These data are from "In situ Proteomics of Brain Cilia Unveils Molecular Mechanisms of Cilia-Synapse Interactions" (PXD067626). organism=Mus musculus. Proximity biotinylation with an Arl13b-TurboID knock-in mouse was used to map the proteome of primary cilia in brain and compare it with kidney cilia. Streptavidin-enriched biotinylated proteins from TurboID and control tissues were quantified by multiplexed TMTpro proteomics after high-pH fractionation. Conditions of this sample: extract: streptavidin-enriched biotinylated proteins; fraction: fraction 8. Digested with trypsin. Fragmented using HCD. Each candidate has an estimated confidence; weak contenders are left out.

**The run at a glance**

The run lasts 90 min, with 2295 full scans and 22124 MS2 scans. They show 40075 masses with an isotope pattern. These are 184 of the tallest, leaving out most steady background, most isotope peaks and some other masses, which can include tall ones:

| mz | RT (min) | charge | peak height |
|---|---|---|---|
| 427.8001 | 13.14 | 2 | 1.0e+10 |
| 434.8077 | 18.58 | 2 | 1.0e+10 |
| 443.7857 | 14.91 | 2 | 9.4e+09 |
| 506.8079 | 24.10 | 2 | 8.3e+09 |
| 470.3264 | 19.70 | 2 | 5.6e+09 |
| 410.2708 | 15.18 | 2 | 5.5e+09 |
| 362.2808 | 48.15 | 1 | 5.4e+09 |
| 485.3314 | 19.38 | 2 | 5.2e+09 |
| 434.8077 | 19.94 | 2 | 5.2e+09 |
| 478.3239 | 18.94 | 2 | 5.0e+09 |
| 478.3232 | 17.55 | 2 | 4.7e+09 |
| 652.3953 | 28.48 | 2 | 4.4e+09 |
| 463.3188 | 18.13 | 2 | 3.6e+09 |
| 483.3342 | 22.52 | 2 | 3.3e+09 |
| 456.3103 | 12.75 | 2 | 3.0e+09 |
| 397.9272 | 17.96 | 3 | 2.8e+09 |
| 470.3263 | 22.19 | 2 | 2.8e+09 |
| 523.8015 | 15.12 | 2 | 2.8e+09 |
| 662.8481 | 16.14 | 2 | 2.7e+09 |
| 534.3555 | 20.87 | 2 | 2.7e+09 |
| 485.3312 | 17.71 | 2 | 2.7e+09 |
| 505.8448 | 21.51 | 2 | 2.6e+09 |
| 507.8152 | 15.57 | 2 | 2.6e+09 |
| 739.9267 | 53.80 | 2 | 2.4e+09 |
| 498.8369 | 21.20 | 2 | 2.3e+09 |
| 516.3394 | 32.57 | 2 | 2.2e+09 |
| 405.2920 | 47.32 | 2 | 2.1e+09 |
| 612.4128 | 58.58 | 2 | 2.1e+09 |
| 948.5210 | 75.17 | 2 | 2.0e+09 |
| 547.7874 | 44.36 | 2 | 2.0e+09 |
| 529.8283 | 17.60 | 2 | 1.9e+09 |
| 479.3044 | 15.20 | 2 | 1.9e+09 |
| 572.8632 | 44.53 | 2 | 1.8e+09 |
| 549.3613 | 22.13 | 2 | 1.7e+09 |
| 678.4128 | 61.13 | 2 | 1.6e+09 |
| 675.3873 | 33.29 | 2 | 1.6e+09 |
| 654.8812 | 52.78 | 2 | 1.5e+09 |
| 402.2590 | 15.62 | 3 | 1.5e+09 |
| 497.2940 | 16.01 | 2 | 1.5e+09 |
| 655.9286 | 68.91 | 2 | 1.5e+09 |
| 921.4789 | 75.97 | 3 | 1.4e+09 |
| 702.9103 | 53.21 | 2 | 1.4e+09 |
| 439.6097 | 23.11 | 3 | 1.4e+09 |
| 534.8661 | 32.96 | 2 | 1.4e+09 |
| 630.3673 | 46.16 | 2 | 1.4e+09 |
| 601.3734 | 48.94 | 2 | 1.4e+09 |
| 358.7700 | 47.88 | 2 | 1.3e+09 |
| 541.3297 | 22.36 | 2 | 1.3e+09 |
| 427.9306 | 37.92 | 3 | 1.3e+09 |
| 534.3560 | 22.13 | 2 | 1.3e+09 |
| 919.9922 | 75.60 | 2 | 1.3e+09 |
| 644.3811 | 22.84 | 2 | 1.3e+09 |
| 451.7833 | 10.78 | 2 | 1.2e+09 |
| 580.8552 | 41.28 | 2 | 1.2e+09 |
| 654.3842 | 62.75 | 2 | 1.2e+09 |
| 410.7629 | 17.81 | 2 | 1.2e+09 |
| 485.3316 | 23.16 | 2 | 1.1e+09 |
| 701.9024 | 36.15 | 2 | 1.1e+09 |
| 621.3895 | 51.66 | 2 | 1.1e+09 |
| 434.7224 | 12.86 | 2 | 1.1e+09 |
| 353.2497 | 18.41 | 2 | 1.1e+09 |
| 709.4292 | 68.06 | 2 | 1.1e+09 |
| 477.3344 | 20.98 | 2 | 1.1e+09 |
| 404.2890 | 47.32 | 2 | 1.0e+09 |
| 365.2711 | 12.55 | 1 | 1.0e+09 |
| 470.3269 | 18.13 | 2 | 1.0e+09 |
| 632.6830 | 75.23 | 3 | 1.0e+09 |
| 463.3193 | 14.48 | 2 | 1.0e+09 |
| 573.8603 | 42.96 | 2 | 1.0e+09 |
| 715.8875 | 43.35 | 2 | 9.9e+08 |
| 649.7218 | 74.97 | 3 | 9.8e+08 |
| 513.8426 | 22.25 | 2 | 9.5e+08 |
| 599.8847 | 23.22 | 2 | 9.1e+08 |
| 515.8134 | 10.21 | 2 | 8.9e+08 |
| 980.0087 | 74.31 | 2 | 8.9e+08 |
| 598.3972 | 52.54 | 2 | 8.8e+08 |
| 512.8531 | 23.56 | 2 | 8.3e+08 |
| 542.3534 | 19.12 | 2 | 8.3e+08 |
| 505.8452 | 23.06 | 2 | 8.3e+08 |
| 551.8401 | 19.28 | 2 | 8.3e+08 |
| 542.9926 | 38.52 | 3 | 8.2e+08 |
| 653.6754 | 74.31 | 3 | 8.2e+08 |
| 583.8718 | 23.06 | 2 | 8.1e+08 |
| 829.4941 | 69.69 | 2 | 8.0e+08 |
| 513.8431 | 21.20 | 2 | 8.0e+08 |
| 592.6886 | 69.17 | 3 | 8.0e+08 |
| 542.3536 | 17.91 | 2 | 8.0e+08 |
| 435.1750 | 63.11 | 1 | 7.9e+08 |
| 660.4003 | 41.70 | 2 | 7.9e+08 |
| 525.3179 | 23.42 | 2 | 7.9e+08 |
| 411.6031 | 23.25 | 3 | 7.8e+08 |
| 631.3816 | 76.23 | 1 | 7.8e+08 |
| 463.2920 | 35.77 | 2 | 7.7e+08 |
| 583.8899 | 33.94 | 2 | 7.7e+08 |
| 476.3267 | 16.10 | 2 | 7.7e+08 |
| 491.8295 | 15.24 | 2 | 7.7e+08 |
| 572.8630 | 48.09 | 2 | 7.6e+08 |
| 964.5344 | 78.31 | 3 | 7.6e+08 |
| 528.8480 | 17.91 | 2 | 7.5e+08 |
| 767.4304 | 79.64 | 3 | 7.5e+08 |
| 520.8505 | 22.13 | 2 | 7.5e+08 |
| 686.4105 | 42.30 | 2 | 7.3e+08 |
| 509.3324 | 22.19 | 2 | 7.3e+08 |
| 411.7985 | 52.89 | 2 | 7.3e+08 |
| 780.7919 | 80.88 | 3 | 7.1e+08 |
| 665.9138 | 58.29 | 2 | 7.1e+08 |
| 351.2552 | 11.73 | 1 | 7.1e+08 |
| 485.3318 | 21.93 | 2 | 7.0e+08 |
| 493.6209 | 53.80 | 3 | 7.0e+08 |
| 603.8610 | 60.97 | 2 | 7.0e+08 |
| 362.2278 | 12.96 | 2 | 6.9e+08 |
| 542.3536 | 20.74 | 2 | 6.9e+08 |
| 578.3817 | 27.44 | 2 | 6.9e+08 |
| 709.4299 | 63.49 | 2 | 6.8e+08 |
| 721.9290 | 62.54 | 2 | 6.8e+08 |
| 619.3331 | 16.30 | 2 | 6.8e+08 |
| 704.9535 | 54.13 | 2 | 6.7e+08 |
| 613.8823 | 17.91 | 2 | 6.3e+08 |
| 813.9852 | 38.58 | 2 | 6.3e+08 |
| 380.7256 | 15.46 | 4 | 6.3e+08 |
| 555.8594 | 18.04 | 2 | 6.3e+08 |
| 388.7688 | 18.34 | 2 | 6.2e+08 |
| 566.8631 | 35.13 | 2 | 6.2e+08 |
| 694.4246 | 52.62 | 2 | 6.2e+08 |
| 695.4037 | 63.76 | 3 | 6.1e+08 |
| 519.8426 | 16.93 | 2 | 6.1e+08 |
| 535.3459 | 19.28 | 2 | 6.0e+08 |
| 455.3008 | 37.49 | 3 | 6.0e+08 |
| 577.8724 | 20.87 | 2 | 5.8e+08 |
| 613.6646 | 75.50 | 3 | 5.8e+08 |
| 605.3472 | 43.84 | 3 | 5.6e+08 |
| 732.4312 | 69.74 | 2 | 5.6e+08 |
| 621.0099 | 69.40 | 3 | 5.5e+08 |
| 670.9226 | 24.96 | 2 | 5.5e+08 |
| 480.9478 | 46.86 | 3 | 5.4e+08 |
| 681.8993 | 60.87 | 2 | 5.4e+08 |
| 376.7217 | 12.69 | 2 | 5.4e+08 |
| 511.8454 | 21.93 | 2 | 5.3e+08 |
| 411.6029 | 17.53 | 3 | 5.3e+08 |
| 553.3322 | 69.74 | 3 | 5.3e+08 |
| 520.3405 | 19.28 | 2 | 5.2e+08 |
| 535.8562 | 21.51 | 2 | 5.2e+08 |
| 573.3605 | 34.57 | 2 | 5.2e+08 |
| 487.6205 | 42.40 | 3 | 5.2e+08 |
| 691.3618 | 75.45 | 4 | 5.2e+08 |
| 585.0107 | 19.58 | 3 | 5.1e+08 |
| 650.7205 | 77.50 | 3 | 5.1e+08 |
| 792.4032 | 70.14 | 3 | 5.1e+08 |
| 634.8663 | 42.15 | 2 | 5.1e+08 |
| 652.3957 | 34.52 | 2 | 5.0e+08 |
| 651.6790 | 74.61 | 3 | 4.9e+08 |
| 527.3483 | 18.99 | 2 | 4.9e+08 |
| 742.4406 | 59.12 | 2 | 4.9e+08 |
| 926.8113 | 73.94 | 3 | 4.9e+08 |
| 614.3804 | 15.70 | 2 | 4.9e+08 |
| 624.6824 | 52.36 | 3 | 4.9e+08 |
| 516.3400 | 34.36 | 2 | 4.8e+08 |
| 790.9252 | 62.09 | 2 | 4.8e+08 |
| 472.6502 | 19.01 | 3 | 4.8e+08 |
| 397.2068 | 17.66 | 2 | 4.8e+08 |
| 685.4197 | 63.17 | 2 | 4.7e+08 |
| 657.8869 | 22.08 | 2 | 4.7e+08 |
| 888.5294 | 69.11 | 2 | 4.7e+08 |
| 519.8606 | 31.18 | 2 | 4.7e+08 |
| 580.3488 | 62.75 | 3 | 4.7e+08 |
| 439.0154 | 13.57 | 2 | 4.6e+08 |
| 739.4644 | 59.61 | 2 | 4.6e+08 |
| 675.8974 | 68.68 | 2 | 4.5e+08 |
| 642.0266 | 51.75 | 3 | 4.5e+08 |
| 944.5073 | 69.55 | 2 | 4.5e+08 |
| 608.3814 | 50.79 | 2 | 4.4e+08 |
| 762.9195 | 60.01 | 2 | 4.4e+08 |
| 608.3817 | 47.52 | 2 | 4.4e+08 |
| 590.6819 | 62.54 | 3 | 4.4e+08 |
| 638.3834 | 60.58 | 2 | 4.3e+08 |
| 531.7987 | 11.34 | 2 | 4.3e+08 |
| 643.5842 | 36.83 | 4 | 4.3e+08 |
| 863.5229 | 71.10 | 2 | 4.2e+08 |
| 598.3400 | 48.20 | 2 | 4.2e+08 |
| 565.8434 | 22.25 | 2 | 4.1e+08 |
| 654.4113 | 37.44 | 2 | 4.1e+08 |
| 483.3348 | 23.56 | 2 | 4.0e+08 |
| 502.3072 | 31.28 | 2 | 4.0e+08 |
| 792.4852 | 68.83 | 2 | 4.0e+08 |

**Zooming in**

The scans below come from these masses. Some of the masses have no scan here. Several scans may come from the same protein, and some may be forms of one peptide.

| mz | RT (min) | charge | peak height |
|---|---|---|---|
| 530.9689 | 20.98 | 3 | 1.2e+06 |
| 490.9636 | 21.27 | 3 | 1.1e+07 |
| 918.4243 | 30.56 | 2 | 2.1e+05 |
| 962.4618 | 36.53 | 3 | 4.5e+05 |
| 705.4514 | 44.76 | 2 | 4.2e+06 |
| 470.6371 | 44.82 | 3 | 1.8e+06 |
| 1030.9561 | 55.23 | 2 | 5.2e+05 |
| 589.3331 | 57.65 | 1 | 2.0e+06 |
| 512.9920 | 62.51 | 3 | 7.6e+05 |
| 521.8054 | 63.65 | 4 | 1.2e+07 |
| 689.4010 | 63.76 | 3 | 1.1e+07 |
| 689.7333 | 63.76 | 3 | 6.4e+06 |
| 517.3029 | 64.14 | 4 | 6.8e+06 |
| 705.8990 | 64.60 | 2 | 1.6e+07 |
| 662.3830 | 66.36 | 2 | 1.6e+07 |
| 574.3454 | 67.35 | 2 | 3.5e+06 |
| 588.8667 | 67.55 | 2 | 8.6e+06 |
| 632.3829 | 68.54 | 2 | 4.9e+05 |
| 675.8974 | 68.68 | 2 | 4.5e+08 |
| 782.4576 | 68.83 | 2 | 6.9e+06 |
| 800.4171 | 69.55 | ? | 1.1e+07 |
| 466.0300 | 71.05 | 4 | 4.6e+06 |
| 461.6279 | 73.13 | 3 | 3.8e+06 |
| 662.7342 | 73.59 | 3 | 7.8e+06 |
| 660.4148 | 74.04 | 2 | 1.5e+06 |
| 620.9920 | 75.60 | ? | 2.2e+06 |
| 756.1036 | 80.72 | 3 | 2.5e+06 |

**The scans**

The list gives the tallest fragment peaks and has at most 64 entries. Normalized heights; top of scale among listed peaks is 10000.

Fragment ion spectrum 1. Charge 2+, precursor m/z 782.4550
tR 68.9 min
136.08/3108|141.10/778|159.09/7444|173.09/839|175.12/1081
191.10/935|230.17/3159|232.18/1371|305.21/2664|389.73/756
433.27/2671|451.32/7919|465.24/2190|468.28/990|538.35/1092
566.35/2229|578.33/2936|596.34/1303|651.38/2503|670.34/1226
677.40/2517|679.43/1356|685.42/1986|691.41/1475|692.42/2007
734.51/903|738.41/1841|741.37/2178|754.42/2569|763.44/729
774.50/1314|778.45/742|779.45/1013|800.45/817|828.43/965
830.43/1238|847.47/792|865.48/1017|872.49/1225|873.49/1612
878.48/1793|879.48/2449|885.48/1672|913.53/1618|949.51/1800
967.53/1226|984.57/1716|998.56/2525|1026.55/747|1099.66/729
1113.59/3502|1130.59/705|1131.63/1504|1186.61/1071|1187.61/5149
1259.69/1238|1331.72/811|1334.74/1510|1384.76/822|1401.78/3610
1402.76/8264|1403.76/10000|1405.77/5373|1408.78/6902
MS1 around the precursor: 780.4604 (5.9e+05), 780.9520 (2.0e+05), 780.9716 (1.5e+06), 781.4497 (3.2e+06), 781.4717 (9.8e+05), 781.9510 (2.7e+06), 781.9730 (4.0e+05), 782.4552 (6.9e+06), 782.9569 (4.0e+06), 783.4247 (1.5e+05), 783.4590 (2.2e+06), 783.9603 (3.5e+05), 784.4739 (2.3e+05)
Best hit: (tmtpro)-QFASFIDK(tmtpro)
Confidence: 0.99
From: Keratin, type II cytoskeletal 1 (KRT1, P04264, Homo sapiens) (or a close relative), a common contaminant
Identified fragments:
- y1, 451.32
- y2, 566.35
- y3, 679.43
- y5, 913.53
- y6, 984.57
- y7, 1131.63
- b1, 433.27
- b3, 651.38
- b4, 738.41
- b5, 885.48
- b6, 998.56
- b7, 1113.59
- whole tag, 305.21

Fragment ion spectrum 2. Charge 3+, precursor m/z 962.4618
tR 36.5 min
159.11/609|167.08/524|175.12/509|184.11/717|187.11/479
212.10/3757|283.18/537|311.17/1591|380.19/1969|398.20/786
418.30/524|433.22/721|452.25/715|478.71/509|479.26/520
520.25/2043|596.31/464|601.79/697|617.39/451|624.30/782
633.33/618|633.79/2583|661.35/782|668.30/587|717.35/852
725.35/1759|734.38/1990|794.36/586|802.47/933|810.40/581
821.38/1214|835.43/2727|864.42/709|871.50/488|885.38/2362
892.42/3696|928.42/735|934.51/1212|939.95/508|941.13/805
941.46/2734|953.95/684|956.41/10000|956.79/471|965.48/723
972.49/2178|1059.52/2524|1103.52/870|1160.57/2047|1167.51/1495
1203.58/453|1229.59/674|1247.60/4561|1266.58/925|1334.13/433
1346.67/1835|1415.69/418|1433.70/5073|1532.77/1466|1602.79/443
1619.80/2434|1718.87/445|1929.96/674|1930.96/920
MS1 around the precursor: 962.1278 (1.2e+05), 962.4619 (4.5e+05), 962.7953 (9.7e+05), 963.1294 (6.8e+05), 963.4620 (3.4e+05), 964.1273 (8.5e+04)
Best hit: (tmtpro)-M(ox)SGEC(cam)APNVSVSVSTSHTTISGGGSR
Confidence: 0.99
From: Keratin, type II cytoskeletal 1 (KRT1, P04264, Homo sapiens) (or a close relative), a common contaminant
Identified fragments:
- y1, 175.12
- y5, 433.22
- y6, 520.25
- y7, 633.33
- y8, 734.38
- y9, 835.43
- y10, 972.49
- y11, 1059.52
- y12, 1160.57
- y13, 1247.60
- y13++, 624.30
- y14, 1346.67
- y15, 1433.70
- y15++, 717.35
- y16, 1532.77
- y17, 1619.80
- y17++, 810.40
- y18, 1718.87
- y20, 1929.96
- y20++, 965.48
- b1, 452.25
- b3, 596.31
- b4, 725.35
- b5, 885.38
- b6, 956.41
- b8, 1167.51
- b9, 1266.58
- y13-H2O, 1229.59
- y15-H2O, 1415.69
- b4-CH4SO, 661.35
- b5-CH4SO, 821.38
- b6-CH4SO, 892.42
- b8-CH4SO, 1103.52
- a6, 928.42
- parent-CH4SO+++, 941.13
- parent-NH3+++, 956.79
- VS-CO internal, 159.11
- PN-CO internal, 184.11
- VS internal, 187.11
- PN internal, 212.10
- PNV internal, 311.17
- PNVS internal, 398.20
- y20 iso1, 1930.96

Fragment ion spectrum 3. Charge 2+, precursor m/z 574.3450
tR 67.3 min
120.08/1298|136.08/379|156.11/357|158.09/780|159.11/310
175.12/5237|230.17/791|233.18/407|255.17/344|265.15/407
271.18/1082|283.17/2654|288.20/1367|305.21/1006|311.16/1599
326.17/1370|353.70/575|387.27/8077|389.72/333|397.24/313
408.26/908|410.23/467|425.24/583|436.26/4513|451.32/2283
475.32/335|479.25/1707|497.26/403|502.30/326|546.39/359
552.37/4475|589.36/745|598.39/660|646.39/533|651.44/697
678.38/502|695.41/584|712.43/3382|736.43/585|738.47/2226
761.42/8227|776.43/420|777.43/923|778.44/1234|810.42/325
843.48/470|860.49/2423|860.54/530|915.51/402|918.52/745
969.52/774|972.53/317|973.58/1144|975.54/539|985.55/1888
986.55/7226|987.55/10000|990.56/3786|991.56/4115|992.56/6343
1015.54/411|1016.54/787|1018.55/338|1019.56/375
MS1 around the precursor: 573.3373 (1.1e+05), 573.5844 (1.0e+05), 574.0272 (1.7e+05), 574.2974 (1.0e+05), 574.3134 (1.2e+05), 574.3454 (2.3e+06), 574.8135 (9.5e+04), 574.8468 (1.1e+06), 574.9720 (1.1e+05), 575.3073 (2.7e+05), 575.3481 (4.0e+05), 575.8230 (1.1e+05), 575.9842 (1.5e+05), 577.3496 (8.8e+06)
Best hit: (tmtpro)-MPLDVLR
Confidence: 0.90
From: Ras-related protein Rab-12 (Rab12, P35283)
Identified fragments:
- y1, 175.12
- y2, 288.20
- y3, 387.27
- y4, 502.30
- y6, 712.43
- b1, 436.26
- b3, 646.39
- b4, 761.42
- b5, 860.49
- b6, 973.58
- y1-NH3, 158.09
- y2-NH3, 271.18
- y6-NH3, 695.41
- a1, 408.26
- PLD internal, 326.17
- PLDV internal, 425.24
- whole tag, 305.21

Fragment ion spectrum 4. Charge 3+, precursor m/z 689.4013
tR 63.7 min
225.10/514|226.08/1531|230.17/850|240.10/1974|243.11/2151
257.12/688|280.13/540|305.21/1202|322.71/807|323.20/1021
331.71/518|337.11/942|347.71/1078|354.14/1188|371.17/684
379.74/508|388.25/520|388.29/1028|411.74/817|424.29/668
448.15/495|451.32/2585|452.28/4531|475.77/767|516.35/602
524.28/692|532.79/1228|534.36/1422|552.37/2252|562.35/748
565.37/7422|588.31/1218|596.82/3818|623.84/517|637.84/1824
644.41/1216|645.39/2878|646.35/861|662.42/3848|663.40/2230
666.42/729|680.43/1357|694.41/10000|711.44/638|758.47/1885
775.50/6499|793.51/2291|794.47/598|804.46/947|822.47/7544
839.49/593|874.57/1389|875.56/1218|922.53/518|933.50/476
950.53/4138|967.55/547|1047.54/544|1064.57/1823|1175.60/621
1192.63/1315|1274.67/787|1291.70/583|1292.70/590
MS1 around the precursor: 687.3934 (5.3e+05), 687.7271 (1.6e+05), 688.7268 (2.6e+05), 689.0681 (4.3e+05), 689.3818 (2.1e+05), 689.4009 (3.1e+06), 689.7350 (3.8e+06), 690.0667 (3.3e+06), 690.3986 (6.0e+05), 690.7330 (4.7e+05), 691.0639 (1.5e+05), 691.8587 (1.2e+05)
Best hit: no peptide assigned

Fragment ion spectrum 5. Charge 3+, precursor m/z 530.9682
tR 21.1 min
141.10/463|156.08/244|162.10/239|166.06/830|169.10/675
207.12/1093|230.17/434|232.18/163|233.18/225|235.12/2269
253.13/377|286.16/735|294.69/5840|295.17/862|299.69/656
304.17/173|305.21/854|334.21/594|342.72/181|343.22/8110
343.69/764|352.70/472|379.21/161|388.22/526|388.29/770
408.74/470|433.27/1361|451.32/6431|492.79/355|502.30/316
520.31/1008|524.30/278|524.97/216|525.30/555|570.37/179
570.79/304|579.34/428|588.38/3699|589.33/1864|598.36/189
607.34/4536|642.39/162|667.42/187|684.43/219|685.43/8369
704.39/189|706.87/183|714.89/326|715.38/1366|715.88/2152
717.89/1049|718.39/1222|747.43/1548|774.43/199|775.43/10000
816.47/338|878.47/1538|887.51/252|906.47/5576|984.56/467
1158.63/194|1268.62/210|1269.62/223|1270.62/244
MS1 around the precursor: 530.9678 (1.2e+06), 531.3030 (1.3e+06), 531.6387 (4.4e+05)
Best hit: (tmtpro)-QSSPAMPHK(tmtpro)
Confidence: 0.99
From: Traf2 and NCK-interacting protein kinase (Tnik, P83510)
Identified fragments:
- y1, 451.32
- y2, 588.38
- y2++, 294.69
- y3, 685.43
- y3++, 343.22
- y4, 816.47
- y4++, 408.74
- y5, 887.51
- y6, 984.56
- y6++, 492.79
- y8, 1158.63
- b1, 433.27
- b2, 520.31
- b3, 607.34
- b4, 704.39
- b5, 775.43
- b6, 906.47
- b8++, 570.79
- y2-H2O, 570.37
- y3-H2O, 667.42
- b2-H2O, 502.30
- b3-H2O, 589.33
- a3, 579.34
- a5, 747.43
- a6, 878.47
- parent-H2O+++, 524.97
- parent-NH3+++, 525.30
- PA-CO internal, 141.10
- PA internal, 169.10
- PH-CO internal, 207.12
- PH internal, 235.12
- whole tag, 305.21

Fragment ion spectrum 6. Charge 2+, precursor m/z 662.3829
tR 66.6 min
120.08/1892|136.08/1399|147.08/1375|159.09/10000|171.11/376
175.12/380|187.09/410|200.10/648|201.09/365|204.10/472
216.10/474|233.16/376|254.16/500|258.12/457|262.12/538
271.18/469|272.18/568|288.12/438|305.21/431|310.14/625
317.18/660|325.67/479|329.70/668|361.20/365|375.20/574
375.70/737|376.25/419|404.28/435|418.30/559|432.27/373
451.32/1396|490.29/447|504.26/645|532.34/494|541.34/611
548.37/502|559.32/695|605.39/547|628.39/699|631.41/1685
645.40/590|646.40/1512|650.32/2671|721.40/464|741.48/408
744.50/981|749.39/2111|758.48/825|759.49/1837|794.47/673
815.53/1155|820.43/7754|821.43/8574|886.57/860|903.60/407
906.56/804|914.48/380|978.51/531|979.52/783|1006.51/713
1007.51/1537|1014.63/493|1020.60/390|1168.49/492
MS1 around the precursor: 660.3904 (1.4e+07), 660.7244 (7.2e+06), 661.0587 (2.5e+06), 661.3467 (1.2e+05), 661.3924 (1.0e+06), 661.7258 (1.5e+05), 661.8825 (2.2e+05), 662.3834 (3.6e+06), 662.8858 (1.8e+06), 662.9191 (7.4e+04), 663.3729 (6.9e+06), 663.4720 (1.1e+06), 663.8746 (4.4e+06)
Best hit: (tmtpro)-INVLAAQYQ
Confidence: 0.90
From: Dynamin-1-like protein (Dnm1l, Q8K1M6)
Identified fragments:
- y1, 147.08
- y2, 310.14
- b1, 418.30
- b2, 532.34
- b3, 631.41
- b4, 744.50
- b5, 815.53
- b6, 886.57
- b7, 1014.63
- immonium Y, 136.08
- whole tag, 305.21

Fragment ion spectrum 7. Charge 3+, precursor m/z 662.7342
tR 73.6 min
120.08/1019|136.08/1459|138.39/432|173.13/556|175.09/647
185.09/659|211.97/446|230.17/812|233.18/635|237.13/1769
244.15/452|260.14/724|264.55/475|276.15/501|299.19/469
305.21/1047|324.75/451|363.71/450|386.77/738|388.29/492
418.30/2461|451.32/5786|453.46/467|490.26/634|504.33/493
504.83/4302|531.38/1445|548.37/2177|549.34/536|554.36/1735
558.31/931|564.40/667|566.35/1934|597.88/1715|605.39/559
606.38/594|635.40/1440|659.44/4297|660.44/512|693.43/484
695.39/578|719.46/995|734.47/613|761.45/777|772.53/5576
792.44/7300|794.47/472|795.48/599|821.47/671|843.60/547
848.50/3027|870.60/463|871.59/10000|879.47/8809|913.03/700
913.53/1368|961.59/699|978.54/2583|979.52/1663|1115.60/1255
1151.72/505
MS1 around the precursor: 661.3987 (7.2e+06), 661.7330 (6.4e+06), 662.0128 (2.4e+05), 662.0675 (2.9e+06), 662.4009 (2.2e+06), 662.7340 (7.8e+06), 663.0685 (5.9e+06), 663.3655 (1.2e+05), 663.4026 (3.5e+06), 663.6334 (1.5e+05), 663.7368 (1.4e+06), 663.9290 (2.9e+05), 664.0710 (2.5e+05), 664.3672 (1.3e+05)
Best hit: (tmtpro)-ILQLVHVSPEDK(tmtpro)
Confidence: 0.99
From: Dynamin-1-like protein (Dnm1l, Q8K1M6)
Identified fragments:
- y1, 451.32
- y2, 566.35
- y3, 695.39
- y4, 792.44
- y5, 879.47
- y6, 978.54
- y7, 1115.60
- y7++, 558.31
- b1, 418.30
- b2, 531.38
- b3, 659.44
- b4, 772.53
- b5, 871.59
- b6++, 504.83
- b7++, 554.36
- b8++, 597.88
- a5, 843.60
- SP internal, 185.09
- VH internal, 237.13
- whole tag, 305.21

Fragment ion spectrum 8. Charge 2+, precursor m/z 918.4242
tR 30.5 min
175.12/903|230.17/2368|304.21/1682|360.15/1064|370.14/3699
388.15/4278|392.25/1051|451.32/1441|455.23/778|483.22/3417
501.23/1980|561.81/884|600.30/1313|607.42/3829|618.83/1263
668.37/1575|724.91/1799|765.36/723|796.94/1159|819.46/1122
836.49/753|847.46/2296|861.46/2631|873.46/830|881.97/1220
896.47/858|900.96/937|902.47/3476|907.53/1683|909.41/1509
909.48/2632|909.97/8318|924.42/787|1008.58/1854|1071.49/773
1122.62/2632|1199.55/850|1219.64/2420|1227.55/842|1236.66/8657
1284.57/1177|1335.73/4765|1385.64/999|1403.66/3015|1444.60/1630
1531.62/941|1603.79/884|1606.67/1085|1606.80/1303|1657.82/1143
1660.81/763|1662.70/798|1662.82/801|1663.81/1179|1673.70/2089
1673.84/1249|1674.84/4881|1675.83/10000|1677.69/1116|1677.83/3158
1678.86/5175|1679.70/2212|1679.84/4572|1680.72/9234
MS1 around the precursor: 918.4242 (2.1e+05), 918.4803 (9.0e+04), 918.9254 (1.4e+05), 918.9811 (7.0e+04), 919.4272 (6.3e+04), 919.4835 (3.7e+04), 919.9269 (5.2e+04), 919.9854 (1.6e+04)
Best hit: (tmtpro)-SC(cam)GGGGGSFGAGGGFGSR
Confidence: 0.90
From: Keratin, type II cytoskeletal 1 (KRT1, P04264, Homo sapiens) (or a close relative), a common contaminant
Identified fragments:
- y1, 175.12
- y9, 765.36
- y15, 1227.55
- y16, 1284.57
- y17, 1444.60
- b1, 392.25
- b8, 924.42
- b9, 1071.49
- b11, 1199.55

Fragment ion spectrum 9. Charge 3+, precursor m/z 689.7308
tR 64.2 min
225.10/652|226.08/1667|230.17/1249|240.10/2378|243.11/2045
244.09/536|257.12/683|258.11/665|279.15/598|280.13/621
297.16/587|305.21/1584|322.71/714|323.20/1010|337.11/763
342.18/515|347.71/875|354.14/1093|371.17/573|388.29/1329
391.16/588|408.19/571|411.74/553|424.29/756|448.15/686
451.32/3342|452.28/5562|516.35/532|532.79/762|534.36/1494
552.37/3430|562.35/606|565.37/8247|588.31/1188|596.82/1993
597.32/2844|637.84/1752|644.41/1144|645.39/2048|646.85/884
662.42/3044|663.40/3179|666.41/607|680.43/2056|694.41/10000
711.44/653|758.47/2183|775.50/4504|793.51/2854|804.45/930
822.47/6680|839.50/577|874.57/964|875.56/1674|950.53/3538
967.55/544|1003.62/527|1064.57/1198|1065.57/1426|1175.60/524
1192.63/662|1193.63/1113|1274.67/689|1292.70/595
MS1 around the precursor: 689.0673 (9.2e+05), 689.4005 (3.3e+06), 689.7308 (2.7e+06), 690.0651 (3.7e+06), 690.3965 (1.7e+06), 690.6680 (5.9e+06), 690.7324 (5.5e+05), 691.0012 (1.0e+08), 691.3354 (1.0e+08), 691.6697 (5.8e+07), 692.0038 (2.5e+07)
Best hit: (tmtpro)-FLEQQNQ(-nh3)VLQTK(tmtpro)
Confidence: 0.35
Could also be: none of these [0.65]
From: Keratin, type II cytoskeletal 1 (KRT1, P04264, Homo sapiens) (or a close relative), a common contaminant, if the peptide is right
Identified fragments:
- y1, 451.32
- y2, 552.37
- y3, 680.43
- y4, 793.51
- y6, 1003.62
- b1, 452.28
- b2, 565.37
- b3, 694.41
- b4, 822.47
- b5, 950.53
- b6, 1064.57
- b7, 1175.60
- b8, 1274.67
- y2-H2O, 534.36
- y3-H2O, 662.42
- y3-NH3, 663.40
- y4-H2O, 775.50
- y5-H2O, 874.57
- y5-NH3, 875.56
- b4-H2O, 804.45
- a1, 424.29
- a3, 666.41
- NQ(-nh3) internal, 226.08
- EQ-H2O internal, 240.10
- QN internal, 243.11
- QQ internal, 257.12
- EQ internal, 258.11
- QNQ(-nh3) internal, 354.14
- QQN internal, 371.17
- whole tag, 305.21
- b6 iso1, 1065.57

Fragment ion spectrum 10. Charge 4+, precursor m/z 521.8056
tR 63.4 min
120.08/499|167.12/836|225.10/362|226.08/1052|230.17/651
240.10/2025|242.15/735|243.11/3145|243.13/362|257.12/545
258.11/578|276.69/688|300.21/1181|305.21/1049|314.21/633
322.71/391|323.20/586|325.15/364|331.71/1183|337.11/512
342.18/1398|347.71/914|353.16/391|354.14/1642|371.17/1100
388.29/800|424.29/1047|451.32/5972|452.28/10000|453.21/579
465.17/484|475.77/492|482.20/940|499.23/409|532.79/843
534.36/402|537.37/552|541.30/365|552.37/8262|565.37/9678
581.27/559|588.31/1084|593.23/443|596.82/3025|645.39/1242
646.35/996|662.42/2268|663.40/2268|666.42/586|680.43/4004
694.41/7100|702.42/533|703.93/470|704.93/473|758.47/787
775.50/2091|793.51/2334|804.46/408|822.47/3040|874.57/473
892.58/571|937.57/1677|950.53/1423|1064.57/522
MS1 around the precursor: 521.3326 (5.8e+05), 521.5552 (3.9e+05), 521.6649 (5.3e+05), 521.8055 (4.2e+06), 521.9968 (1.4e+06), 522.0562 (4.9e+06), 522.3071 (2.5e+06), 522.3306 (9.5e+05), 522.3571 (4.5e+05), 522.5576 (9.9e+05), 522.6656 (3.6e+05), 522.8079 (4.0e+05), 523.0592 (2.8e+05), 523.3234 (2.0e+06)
Best hit: (tmtpro)-FLEQQNQVLQTK(tmtpro)
Confidence: 0.99
From: Keratin, type II cytoskeletal 1 (KRT1, P04264, Homo sapiens) (or a close relative), a common contaminant
Identified fragments:
- y1, 451.32
- y2, 552.37
- y2++, 276.69
- y3, 680.43
- y4, 793.51
- y5, 892.58
- b1, 452.28
- b2, 565.37
- b3, 694.41
- b4, 822.47
- b5, 950.53
- b6, 1064.57
- y2-H2O, 534.36
- y3-H2O, 662.42
- y3-NH3, 663.40
- y3-H2O++, 331.71
- y4-H2O, 775.50
- y5-H2O, 874.57
- b4-H2O, 804.46
- a1, 424.29
- a2, 537.37
- a3, 666.42
- EQ-H2O internal, 240.10
- LQ internal, 242.15
- QN internal, 243.11
- LE internal, 243.13
- QQ internal, 257.12
- EQ internal, 258.11
- NQV internal, 342.18
- QQN internal, 371.17
- QQNQ internal, 499.23
- immonium F, 120.08
- whole tag, 305.21

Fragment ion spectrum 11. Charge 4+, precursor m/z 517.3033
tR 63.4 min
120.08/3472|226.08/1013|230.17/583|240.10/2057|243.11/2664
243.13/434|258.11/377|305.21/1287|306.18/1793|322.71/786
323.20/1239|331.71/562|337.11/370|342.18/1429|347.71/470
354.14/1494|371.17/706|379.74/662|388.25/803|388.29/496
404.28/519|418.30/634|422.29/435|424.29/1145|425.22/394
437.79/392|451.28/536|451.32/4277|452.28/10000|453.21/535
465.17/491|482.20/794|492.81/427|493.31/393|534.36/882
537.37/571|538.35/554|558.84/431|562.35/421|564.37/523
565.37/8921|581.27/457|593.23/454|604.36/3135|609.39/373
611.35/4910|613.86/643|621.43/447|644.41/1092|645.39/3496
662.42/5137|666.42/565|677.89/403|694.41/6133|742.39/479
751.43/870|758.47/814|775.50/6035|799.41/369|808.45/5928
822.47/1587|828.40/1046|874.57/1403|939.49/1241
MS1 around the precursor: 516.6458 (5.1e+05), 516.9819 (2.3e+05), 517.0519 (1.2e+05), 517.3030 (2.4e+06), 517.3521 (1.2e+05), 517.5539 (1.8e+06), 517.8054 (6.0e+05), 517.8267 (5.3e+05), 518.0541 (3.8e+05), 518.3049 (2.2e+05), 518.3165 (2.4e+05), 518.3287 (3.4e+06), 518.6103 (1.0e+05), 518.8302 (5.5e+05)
Relative to scan 10, this peptide measures about 18.01 Da lighter. The peaks in common include that scan's b1, b2, b3, b4 and y1. Moved by the same mass: scan 10's y2 to 534.36, y3 to 662.42, y4 to 775.50, y5 to 874.57.
Best hit: (tmtpro)-FLEQQNQVLQT(-h2o)K(tmtpro)
Confidence: 0.90
From: Keratin, type II cytoskeletal 1 (KRT1, P04264, Homo sapiens) (or a close relative), a common contaminant
Identified fragments:
- y1, 451.32
- y2, 534.36
- y3, 662.42
- y3++, 331.71
- y4, 775.50
- y4++, 388.25
- y5, 874.57
- y5++, 437.79
- y7++, 558.84
- b1, 452.28
- b2, 565.37
- b3, 694.41
- b4, 822.47
- y3-H2O, 644.41
- y3-NH3, 645.39
- y3-H2O++, 322.71
- y3-NH3++, 323.20
- y4-NH3, 758.47
- y4-NH3++, 379.74
- y6-H2O++, 492.81
- y6-NH3++, 493.31
- y8-H2O++, 613.86
- y9-H2O++, 677.89
- a1, 424.29
- a2, 537.37
- a3, 666.42
- EQ-H2O internal, 240.10
- QN internal, 243.11
- LE internal, 243.13
- EQ internal, 258.11
- NQV internal, 342.18
- QQN internal, 371.17
- immonium F, 120.08
- whole tag, 305.21

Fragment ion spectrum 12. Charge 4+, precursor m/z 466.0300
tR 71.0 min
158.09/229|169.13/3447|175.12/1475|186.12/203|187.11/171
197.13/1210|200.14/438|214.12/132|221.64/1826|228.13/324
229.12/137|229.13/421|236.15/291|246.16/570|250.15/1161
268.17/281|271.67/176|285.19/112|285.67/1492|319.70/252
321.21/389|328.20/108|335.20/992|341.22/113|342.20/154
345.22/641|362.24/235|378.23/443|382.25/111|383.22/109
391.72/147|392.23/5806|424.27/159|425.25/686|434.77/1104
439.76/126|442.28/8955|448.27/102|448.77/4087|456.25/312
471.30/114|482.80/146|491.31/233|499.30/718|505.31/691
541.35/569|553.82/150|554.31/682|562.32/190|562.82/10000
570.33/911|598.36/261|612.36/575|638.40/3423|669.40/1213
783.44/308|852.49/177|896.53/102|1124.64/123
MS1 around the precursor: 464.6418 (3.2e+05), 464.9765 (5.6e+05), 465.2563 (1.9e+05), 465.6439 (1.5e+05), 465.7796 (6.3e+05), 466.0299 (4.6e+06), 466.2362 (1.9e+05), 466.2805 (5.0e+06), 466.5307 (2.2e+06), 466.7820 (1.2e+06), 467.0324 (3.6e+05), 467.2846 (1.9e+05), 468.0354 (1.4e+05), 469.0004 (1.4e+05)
Best hit: (tmtpro)-GHAVNLLDVPVPVAR
Confidence: 0.99
From: Dynamin-1-like protein (Dnm1l, Q8K1M6)
Identified fragments:
- y1, 175.12
- y2, 246.16
- y3, 345.22
- y4, 442.28
- y4++, 221.64
- y5, 541.35
- y6, 638.40
- y6++, 319.70
- y8, 852.49
- b1, 362.24
- b2, 499.30
- b2++, 250.15
- b3, 570.33
- b3++, 285.67
- b4, 669.40
- b4++, 335.20
- b5, 783.44
- b5++, 392.23
- b6, 896.53
- b6++, 448.77
- b7++, 505.31
- b8, 1124.64
- b8++, 562.82
- b9++, 612.36
- y1-NH3, 158.09
- y2-NH3, 229.13
- y3-NH3, 328.20
- y4-H2O, 424.27
- y4-NH3, 425.25
- b5-H2O++, 383.22
- b6-H2O++, 439.76
- b8-H2O++, 553.82
- b8-NH3++, 554.31
- a2, 471.30
- VP-CO internal, 169.13
- VN-CO internal, 186.12
- VP internal, 197.13
- NL-CO internal, 200.14
- VN internal, 214.12
- NL internal, 228.13
- LD internal, 229.12
- PVA internal, 268.17
- NLL internal, 341.22
- LLD internal, 342.20
- NLLD internal, 456.25

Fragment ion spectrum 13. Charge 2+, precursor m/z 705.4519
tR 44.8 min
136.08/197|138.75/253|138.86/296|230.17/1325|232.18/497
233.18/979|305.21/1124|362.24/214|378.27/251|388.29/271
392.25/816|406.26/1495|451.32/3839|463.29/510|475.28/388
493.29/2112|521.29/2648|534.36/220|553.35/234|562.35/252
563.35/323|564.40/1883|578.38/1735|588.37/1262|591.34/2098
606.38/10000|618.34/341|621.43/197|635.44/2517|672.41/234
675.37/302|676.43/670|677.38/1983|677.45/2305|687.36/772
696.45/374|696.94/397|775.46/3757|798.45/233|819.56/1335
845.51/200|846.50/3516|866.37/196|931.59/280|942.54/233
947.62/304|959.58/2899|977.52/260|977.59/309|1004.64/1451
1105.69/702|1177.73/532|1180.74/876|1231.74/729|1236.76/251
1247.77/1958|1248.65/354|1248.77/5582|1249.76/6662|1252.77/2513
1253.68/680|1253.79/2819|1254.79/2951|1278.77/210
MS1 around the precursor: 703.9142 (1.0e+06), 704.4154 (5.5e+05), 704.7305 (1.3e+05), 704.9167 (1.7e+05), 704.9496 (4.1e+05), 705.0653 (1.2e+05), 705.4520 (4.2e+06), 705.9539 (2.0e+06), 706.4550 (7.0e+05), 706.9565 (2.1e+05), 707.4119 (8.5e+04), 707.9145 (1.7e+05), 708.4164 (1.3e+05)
Best hit: (tmtpro)-TGQLAAIK(tmtpro)
Confidence: 0.98
From: Traf2 and NCK-interacting protein kinase (Tnik, P83510) (or a close relative)
Identified fragments:
- y1, 451.32
- y2, 564.40
- y3, 635.44
- y5, 819.56
- y6, 947.62
- y7, 1004.64
- b1, 406.26
- b2, 463.29
- b3, 591.34
- b5, 775.46
- b6, 846.50
- b7, 959.58
- a1, 378.27
- a3, 563.35
- a7, 931.59
- parent-H2O++, 696.45
- parent-NH3++, 696.94
- whole tag, 305.21

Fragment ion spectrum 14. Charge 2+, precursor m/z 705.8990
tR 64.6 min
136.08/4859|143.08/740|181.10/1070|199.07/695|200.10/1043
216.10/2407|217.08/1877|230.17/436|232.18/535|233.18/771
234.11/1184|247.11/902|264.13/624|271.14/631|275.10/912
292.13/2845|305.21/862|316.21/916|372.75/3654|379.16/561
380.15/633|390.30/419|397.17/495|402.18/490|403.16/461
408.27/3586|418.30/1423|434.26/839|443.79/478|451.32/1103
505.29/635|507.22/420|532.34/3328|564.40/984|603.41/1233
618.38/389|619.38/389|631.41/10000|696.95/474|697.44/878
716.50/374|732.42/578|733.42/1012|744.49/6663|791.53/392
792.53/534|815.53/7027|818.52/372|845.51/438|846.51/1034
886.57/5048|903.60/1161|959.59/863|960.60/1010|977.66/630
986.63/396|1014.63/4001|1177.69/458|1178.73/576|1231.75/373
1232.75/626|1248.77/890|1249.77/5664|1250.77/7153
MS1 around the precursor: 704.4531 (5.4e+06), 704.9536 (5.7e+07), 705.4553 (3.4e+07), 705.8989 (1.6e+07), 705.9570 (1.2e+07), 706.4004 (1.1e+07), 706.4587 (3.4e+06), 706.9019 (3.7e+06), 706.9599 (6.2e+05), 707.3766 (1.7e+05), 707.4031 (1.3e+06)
Against scan 6, the neutral mass is about 87.03 Da heavier. Recurring here: that scan's b1, b2, b3, b4, b5, b6 and b7. Moved by the same mass: scan 6's y1 to 234.11 (y2 here), y2 to 397.17 (y3 here).
Best hit: (tmtpro)-INVLAAQYQS
Confidence: 0.99
From: Dynamin-1-like protein (Dnm1l, Q8K1M6)
Identified fragments:
- y2, 234.11
- y3, 397.17
- b1, 418.30
- b2, 532.34
- b3, 631.41
- b4, 744.49
- b5, 815.53
- b6, 886.57
- b7, 1014.63
- b8, 1177.69
- y2-H2O, 216.10
- y2-NH3, 217.08
- y3-H2O, 379.16
- y3-NH3, 380.15
- y4-H2O, 507.22
- a1, 390.30
- a3, 603.41
- a4, 716.50
- a7, 986.63
- AA internal, 143.08
- AQ internal, 200.10
- QY-CO internal, 264.13
- AAQ internal, 271.14
- QY internal, 292.13
- immonium Y, 136.08
- whole tag, 305.21

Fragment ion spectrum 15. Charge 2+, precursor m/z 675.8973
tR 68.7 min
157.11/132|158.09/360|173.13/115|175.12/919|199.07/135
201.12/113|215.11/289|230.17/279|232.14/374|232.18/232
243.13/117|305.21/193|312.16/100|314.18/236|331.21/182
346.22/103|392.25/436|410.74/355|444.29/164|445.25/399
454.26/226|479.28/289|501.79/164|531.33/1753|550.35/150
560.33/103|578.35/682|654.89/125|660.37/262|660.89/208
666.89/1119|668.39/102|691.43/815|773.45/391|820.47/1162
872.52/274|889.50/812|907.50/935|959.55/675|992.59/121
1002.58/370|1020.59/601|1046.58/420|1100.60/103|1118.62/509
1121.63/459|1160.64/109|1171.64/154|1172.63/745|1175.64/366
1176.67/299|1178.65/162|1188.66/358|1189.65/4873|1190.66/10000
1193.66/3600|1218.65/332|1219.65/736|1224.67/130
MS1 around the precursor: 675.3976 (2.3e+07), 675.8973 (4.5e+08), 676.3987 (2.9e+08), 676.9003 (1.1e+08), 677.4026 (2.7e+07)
Best hit: (tmtpro)-SSVLESLVGR
Confidence: 0.99
From: Dynamin-1-like protein (Dnm1l, Q8K1M6)
Identified fragments:
- y1, 175.12
- y2, 232.14
- y3, 331.21
- y4, 444.29
- y5, 531.33
- y6, 660.37
- y7, 773.45
- y8, 872.52
- y9, 959.55
- b1, 392.25
- b2, 479.28
- b3, 578.35
- b4, 691.43
- b5, 820.47
- b6, 907.50
- b7, 1020.59
- y1-H2O, 157.11
- y1-NH3, 158.09
- y2-NH3, 215.11
- y3-NH3, 314.18
- b3-H2O, 560.33
- b6-H2O, 889.50
- b7-H2O, 1002.58
- a3, 550.35
- a7, 992.59
- parent-H2O++, 666.89
- whole tag, 305.21

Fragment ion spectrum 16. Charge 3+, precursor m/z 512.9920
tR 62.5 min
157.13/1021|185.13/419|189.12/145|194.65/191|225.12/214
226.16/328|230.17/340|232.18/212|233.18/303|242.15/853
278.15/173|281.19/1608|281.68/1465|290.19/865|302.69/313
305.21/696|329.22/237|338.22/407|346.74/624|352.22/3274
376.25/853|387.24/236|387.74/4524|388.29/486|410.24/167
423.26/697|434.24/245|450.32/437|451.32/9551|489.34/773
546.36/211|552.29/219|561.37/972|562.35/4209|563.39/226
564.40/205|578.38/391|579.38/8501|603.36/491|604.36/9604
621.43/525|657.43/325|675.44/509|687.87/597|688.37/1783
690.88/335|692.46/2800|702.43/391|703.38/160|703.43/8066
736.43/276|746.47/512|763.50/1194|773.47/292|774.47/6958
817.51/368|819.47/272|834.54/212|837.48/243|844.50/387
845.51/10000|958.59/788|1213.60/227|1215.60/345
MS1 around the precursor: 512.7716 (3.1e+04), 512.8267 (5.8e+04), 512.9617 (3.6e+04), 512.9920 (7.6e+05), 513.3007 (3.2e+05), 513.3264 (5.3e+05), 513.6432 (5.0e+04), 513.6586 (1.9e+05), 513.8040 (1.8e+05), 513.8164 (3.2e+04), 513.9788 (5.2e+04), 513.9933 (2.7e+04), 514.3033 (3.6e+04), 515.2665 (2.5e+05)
Best hit: (tmtpro)-ALDVAALQK(tmtpro)
Confidence: 0.99
From: Transmembrane protein 214 (Tmem214, Q8BM55)
Identified fragments:
- y1, 451.32
- y1++, 226.16
- y2, 579.38
- y2++, 290.19
- y3, 692.46
- y3++, 346.74
- y4, 763.50
- y5, 834.54
- b1, 376.25
- b2, 489.34
- b3, 604.36
- b4, 703.43
- b5, 774.47
- b6, 845.51
- b7, 958.59
- y2-H2O, 561.37
- y2-NH3, 562.35
- y2-NH3++, 281.68
- y3-NH3, 675.44
- y3-NH3++, 338.22
- y4-NH3, 746.47
- y5-NH3, 817.51
- AL-CO internal, 157.13
- AL internal, 185.13
- LQ internal, 242.15
- whole tag, 305.21

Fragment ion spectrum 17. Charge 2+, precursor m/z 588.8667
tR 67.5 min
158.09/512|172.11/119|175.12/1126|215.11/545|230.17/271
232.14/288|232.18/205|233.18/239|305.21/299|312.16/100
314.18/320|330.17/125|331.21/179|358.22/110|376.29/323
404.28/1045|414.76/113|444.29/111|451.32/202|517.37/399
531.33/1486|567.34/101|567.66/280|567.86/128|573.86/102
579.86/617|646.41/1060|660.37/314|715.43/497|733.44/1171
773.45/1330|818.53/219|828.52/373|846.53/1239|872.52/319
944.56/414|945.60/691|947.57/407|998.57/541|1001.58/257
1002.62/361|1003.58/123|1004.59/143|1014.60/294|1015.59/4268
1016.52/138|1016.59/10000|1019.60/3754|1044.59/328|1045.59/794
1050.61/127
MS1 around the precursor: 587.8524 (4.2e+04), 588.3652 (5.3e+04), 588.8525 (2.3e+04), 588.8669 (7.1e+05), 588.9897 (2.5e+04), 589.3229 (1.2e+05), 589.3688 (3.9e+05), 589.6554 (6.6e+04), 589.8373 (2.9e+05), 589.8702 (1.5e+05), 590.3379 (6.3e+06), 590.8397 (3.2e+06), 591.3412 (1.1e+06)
Relative to scan 15, this peptide measures about 174.06 Da lighter. The peaks in common include scan 15's y1, y2, y3, y4, y5, y6 and y7. Shifted by that mass: that scan's b3 to 404.28 (b1 here), b4 to 517.37 (b2 here), b5 to 646.41 (b3 here), b6 to 733.44 (b4 here), b7 to 846.53 (b5 here).
Best hit: (tmtpro)-VLESLVGR
Confidence: 0.99
From: Dynamin-1-like protein (Dnm1l, Q8K1M6)
Identified fragments:
- y1, 175.12
- y2, 232.14
- y3, 331.21
- y4, 444.29
- y5, 531.33
- y6, 660.37
- y7, 773.45
- b1, 404.28
- b2, 517.37
- b3, 646.41
- b4, 733.44
- b5, 846.53
- b6, 945.60
- b7, 1002.62
- y1-NH3, 158.09
- y2-NH3, 215.11
- y3-NH3, 314.18
- b4-H2O, 715.43
- b5-H2O, 828.52
- a1, 376.29
- a5, 818.53
- parent-H2O++, 579.86
- LES-H2O internal, 312.16
- LES internal, 330.17
- whole tag, 305.21

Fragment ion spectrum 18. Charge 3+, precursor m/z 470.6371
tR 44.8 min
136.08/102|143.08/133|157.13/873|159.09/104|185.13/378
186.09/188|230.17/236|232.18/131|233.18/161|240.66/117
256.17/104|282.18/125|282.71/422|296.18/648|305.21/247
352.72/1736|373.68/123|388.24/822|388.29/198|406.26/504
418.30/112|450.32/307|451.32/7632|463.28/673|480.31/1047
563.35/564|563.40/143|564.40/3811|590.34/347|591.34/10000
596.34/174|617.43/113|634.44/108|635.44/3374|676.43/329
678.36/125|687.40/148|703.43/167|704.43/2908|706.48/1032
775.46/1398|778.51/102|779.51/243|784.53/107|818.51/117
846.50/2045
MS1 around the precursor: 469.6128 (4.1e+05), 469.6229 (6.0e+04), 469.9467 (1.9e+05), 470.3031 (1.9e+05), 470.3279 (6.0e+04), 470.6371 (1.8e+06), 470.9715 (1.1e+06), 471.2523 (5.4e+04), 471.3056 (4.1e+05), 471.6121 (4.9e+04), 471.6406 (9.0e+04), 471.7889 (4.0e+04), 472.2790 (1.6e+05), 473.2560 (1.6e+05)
The same neutral mass as scan 13, at another charge and at about the same time. Shared peaks include that scan's b1, b2, b3, b5, b6, y1, y2 and y3.
Best hit: (tmtpro)-TGQLAAIK(tmtpro)
Confidence: 0.99
From: Traf2 and NCK-interacting protein kinase (Tnik, P83510) (or a close relative)
Identified fragments:
- y1, 451.32
- y2, 564.40
- y2++, 282.71
- y3, 635.44
- y4, 706.48
- b1, 406.26
- b2, 463.28
- b3, 591.34
- b4, 704.43
- b5, 775.46
- b6, 846.50
- y3-H2O, 617.43
- b4-NH3, 687.40
- a3, 563.35
- a4, 676.43
- a6, 818.51
- AA internal, 143.08
- LA-CO internal, 157.13
- LA internal, 185.13
- GQ internal, 186.09
- LAA internal, 256.17
- whole tag, 305.21

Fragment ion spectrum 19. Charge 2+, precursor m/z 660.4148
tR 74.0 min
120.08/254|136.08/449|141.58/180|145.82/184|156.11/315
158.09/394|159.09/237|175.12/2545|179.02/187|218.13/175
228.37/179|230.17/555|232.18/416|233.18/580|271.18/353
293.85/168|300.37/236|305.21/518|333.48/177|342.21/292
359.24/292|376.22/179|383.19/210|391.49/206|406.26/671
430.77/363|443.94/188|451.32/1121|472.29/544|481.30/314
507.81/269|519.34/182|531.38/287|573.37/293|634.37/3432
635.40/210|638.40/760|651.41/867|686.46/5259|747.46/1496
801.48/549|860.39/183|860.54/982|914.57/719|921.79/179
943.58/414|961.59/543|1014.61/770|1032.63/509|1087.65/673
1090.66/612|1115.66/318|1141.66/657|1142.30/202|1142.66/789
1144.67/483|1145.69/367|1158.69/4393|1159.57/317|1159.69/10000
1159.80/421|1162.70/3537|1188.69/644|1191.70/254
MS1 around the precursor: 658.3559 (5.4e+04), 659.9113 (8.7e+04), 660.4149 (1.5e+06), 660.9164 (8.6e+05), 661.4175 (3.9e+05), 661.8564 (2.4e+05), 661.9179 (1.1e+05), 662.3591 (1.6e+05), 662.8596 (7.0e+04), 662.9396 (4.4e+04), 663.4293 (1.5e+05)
Best hit: (tmtpro)-TIDILTAIR
Confidence: 0.99
From: Dynamin-1-like protein (Dnm1l, Q8K1M6)
Identified fragments:
- y1, 175.12
- y3, 359.24
- y5, 573.37
- y6, 686.46
- y7, 801.48
- y8, 914.57
- b1, 406.26
- b2, 519.34
- b3, 634.37
- b4, 747.46
- b5, 860.54
- b6, 961.59
- b7, 1032.63
- y1-NH3, 158.09
- y2-NH3, 271.18
- y3-NH3, 342.21
- b6-H2O, 943.58
- b7-H2O, 1014.61
- parent-H2O++, 651.41
- whole tag, 305.21

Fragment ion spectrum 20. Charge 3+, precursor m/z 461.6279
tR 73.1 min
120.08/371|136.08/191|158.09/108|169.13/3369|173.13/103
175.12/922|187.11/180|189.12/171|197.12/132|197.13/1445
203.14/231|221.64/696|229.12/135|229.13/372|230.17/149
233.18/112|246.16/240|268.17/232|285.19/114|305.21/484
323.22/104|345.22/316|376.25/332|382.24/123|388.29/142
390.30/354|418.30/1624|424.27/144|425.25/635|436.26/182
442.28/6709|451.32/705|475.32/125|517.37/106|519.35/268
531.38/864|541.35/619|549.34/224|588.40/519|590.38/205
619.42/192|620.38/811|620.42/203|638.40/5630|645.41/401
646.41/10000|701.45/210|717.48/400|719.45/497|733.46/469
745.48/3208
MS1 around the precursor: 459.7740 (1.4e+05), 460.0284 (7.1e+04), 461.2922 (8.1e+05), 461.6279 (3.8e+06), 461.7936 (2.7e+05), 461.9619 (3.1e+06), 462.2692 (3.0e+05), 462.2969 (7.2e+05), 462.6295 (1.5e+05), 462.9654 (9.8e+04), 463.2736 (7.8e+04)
Relative to scan 12, the neutral mass is about 478.23 Da lighter. Recurring here: scan 12's y1, y2, y3, y4, y4++, y5 and y6. Shifted by that mass: scan 12's b6 to 418.30 (b1 here), b8 to 646.41 (b3 here).
Best hit: (tmtpro)-LLDVPVPVAR
Confidence: 0.99
From: Dynamin-1-like protein (Dnm1l, Q8K1M6)
Identified fragments:
- y1, 175.12
- y2, 246.16
- y3, 345.22
- y4, 442.28
- y4++, 221.64
- y5, 541.35
- y6, 638.40
- b1, 418.30
- b2, 531.38
- b3, 646.41
- b4, 745.48
- y1-NH3, 158.09
- y2-NH3, 229.13
- y4-H2O, 424.27
- y4-NH3, 425.25
- a1, 390.30
- a4, 717.48
- VP-CO internal, 169.13
- VP internal, 197.13
- LD internal, 229.12
- PVA internal, 268.17
- whole tag, 305.21

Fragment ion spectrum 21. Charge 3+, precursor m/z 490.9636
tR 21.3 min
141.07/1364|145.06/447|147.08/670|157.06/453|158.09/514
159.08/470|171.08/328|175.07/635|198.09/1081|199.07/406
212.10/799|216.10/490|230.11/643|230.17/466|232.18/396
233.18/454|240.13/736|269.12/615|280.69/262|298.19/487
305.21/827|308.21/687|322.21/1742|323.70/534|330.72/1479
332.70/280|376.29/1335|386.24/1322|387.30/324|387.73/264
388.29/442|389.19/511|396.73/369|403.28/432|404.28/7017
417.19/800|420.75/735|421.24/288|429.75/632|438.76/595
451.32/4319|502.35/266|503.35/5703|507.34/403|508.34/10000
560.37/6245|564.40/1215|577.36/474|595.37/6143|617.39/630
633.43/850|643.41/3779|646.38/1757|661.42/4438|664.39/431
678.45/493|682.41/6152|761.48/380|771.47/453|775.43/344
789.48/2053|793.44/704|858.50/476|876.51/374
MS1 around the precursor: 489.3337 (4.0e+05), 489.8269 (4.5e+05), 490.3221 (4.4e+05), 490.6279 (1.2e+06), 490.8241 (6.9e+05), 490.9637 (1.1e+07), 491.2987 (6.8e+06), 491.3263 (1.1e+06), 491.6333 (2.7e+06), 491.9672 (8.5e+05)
Best hit: (tmtpro)-VVGTQSSGK(tmtpro)
Confidence: 0.99
From: Dynamin-1-like protein (Dnm1l, Q8K1M6)
Identified fragments:
- y1, 451.32
- y2, 508.34
- y3, 595.37
- y3++, 298.19
- y4, 682.41
- b1, 404.28
- b2, 503.35
- b3, 560.37
- b4, 661.42
- b5, 789.48
- b6, 876.51
- y3-H2O, 577.36
- y4-H2O, 664.39
- y4-H2O++, 332.70
- y5-NH3, 793.44
- y5-H2O++, 396.73
- b4-H2O, 643.41
- b5-H2O, 771.47
- b6-H2O, 858.50
- a1, 376.29
- a4, 633.43
- a5, 761.48
- GT-H2O internal, 141.07
- SG internal, 145.06
- SS-CO internal, 147.08
- SS-H2O internal, 157.06
- GT internal, 159.08
- SS internal, 175.07
- QS-H2O internal, 198.09
- TQ-H2O internal, 212.10
- QS internal, 216.10
- TQ internal, 230.11
- whole tag, 305.21

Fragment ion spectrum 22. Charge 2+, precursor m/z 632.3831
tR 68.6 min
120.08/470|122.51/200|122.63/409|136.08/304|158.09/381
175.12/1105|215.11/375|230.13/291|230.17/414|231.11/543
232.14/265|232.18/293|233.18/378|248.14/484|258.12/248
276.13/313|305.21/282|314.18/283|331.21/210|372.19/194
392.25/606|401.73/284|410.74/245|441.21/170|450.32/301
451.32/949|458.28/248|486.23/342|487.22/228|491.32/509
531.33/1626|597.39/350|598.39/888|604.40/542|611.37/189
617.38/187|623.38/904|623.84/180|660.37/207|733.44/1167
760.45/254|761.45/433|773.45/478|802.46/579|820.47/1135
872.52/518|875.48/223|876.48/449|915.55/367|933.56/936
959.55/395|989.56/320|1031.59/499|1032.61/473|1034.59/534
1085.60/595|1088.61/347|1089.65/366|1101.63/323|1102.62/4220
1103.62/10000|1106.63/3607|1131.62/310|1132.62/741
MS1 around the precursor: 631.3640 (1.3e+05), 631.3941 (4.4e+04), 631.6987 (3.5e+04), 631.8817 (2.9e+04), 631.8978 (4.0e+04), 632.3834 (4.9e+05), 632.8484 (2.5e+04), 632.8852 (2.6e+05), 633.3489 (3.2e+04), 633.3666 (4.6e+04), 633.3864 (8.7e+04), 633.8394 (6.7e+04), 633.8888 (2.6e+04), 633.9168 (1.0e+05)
Against scan 15, the neutral mass is about 87.03 Da lighter. Recurring here: that scan's b1, y1, y2, y3, y5, y6, y7 and y8. Moved by the same mass: scan 15's b3 to 491.32 (b2 here), b4 to 604.40 (b3 here), b5 to 733.44 (b4 here), b6 to 820.47 (b5 here), b7 to 933.56 (b6 here).
Best hit: (tmtpro)-SVLESLVGR
Confidence: 0.99
From: Dynamin-1-like protein (Dnm1l, Q8K1M6)
Identified fragments:
- y1, 175.12
- y2, 232.14
- y3, 331.21
- y5, 531.33
- y6, 660.37
- y7, 773.45
- y8, 872.52
- b1, 392.25
- b2, 491.32
- b3, 604.40
- b4, 733.44
- b5, 820.47
- b6, 933.56
- b8, 1089.65
- y1-NH3, 158.09
- y2-NH3, 215.11
- y3-NH3, 314.18
- b5-H2O, 802.46
- b6-H2O, 915.55
- parent-H2O++, 623.38
- whole tag, 305.21

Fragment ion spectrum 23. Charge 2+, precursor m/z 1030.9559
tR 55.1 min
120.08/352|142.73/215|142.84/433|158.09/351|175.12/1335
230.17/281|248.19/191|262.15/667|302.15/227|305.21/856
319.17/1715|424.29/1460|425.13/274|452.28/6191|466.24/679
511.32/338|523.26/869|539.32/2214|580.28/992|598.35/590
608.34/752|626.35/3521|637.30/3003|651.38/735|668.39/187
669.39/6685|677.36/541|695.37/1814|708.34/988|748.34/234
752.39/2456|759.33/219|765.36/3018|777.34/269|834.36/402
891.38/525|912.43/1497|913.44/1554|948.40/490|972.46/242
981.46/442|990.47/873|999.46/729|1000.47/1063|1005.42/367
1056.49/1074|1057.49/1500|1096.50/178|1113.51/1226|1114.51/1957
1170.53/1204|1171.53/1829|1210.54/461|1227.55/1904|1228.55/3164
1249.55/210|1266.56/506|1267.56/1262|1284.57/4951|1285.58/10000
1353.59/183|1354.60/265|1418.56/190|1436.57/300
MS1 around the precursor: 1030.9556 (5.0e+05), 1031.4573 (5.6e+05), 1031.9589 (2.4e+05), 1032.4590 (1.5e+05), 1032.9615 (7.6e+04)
Against scan 8, this peptide measures about 225.06 Da heavier. Recurring here: that scan's y1, y9, y15 and y16.
Best hit: (tmtpro)-FSSC(triox)GGGGGSFGAGGGFGSR
Confidence: 0.90
From: Keratin, type II cytoskeletal 1 (KRT1, P04264, Homo sapiens) (or a close relative), a common contaminant
Identified fragments:
- y1, 175.12
- y2, 262.15
- y3, 319.17
- y4, 466.24
- y5, 523.26
- y6, 580.28
- y7, 637.30
- y8, 708.34
- y9, 765.36
- y10, 912.43
- y11, 999.46
- y12, 1056.49
- y13, 1113.51
- y14, 1170.53
- y15, 1227.55
- y16, 1284.57
- b1, 452.28
- b2, 539.32
- b3, 626.35
- b4, 777.34
- b5, 834.36
- b6, 891.38
- b7, 948.40
- b8, 1005.42
- y1-NH3, 158.09
- y3-NH3, 302.15
- y9-NH3, 748.34
- y11-H2O, 981.46
- y16-H2O, 1266.56
- b3-H2O, 608.34
- b4-H2O, 759.33
- a1, 424.29
- a2, 511.32
- a3, 598.35
- immonium F, 120.08
- whole tag, 305.21
- y10 iso1, 913.44

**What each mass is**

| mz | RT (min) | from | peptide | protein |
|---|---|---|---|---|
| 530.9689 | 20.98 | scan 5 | (tmtpro)-QSSPAMPHK(tmtpro) | Tnik |
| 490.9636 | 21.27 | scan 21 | (tmtpro)-VVGTQSSGK(tmtpro) | Dnm1l |
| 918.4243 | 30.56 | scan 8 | (tmtpro)-SC(cam)GGGGGSFGAGGGFGSR | KRT1 of Homo sapiens (or a close relative), a contaminant |
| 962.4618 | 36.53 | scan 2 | (tmtpro)-M(ox)SGEC(cam)APNVSVSVSTSHTTISGGGSR | KRT1 of Homo sapiens (or a close relative), a contaminant |
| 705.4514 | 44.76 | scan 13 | (tmtpro)-TGQLAAIK(tmtpro) | Tnik (or a close relative) |
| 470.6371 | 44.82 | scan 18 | (tmtpro)-TGQLAAIK(tmtpro) | Tnik (or a close relative) |
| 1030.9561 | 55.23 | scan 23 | (tmtpro)-FSSC(triox)GGGGGSFGAGGGFGSR | KRT1 of Homo sapiens (or a close relative), a contaminant |
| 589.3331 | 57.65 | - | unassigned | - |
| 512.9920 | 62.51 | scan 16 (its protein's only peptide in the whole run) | (tmtpro)-ALDVAALQK(tmtpro) | Tmem214 (rests on one peptide) |
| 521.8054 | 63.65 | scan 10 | (tmtpro)-FLEQQNQVLQTK(tmtpro) | KRT1 of Homo sapiens (or a close relative), a contaminant |
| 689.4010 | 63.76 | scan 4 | unassigned | - |
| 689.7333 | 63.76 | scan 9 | (tmtpro)-FLEQQNQ(-nh3)VLQTK(tmtpro) (only a guess) | KRT1 of Homo sapiens (or a close relative), a contaminant, if the peptide is right |
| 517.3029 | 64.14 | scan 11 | (tmtpro)-FLEQQNQVLQT(-h2o)K(tmtpro) | KRT1 of Homo sapiens (or a close relative), a contaminant |
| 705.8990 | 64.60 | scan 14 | (tmtpro)-INVLAAQYQS | Dnm1l |
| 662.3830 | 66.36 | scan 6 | (tmtpro)-INVLAAQYQ | Dnm1l |
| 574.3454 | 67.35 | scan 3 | (tmtpro)-MPLDVLR | Rab12 |
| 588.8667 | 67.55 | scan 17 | (tmtpro)-VLESLVGR | Dnm1l |
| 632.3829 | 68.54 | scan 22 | (tmtpro)-SVLESLVGR | Dnm1l |
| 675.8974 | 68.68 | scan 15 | (tmtpro)-SSVLESLVGR | Dnm1l |
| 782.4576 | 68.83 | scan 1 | (tmtpro)-QFASFIDK(tmtpro) | KRT1 of Homo sapiens (or a close relative), a contaminant |
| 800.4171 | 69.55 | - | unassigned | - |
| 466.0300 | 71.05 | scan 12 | (tmtpro)-GHAVNLLDVPVPVAR | Dnm1l |
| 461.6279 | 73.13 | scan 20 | (tmtpro)-LLDVPVPVAR | Dnm1l |
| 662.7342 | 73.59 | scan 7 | (tmtpro)-ILQLVHVSPEDK(tmtpro) | Dnm1l |
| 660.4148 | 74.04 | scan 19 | (tmtpro)-TIDILTAIR | Dnm1l |
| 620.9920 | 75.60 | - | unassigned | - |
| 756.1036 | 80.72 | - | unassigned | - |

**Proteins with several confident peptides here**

- Scans 1, 2, 8, 10, 11 and 23: 5 peptides of Keratin, type II cytoskeletal 1 (KRT1, P04264, Homo sapiens), a common contaminant. These scans cover residues 46-65, 190-197, 200-211 and 493-518 of its 644 residues. 1 of the peptides could also come from a close relative. Scan 9 may belong here too.
- Scans 5, 13 and 18: 2 peptides of Traf2 and NCK-interacting protein kinase (Tnik, P83510). These scans cover residues 47-54 and 517-525 of its 1323 residues. 1 of the peptides could also come from a close relative.
- Scans 6, 7, 12, 14, 15, 17, 19, 20, 21 and 22: 10 peptides of Dynamin-1-like protein (Dnm1l, Q8K1M6). These scans cover residues 30-48, 64-75, 308-317, 389-397 and 620-634 of its 736 residues.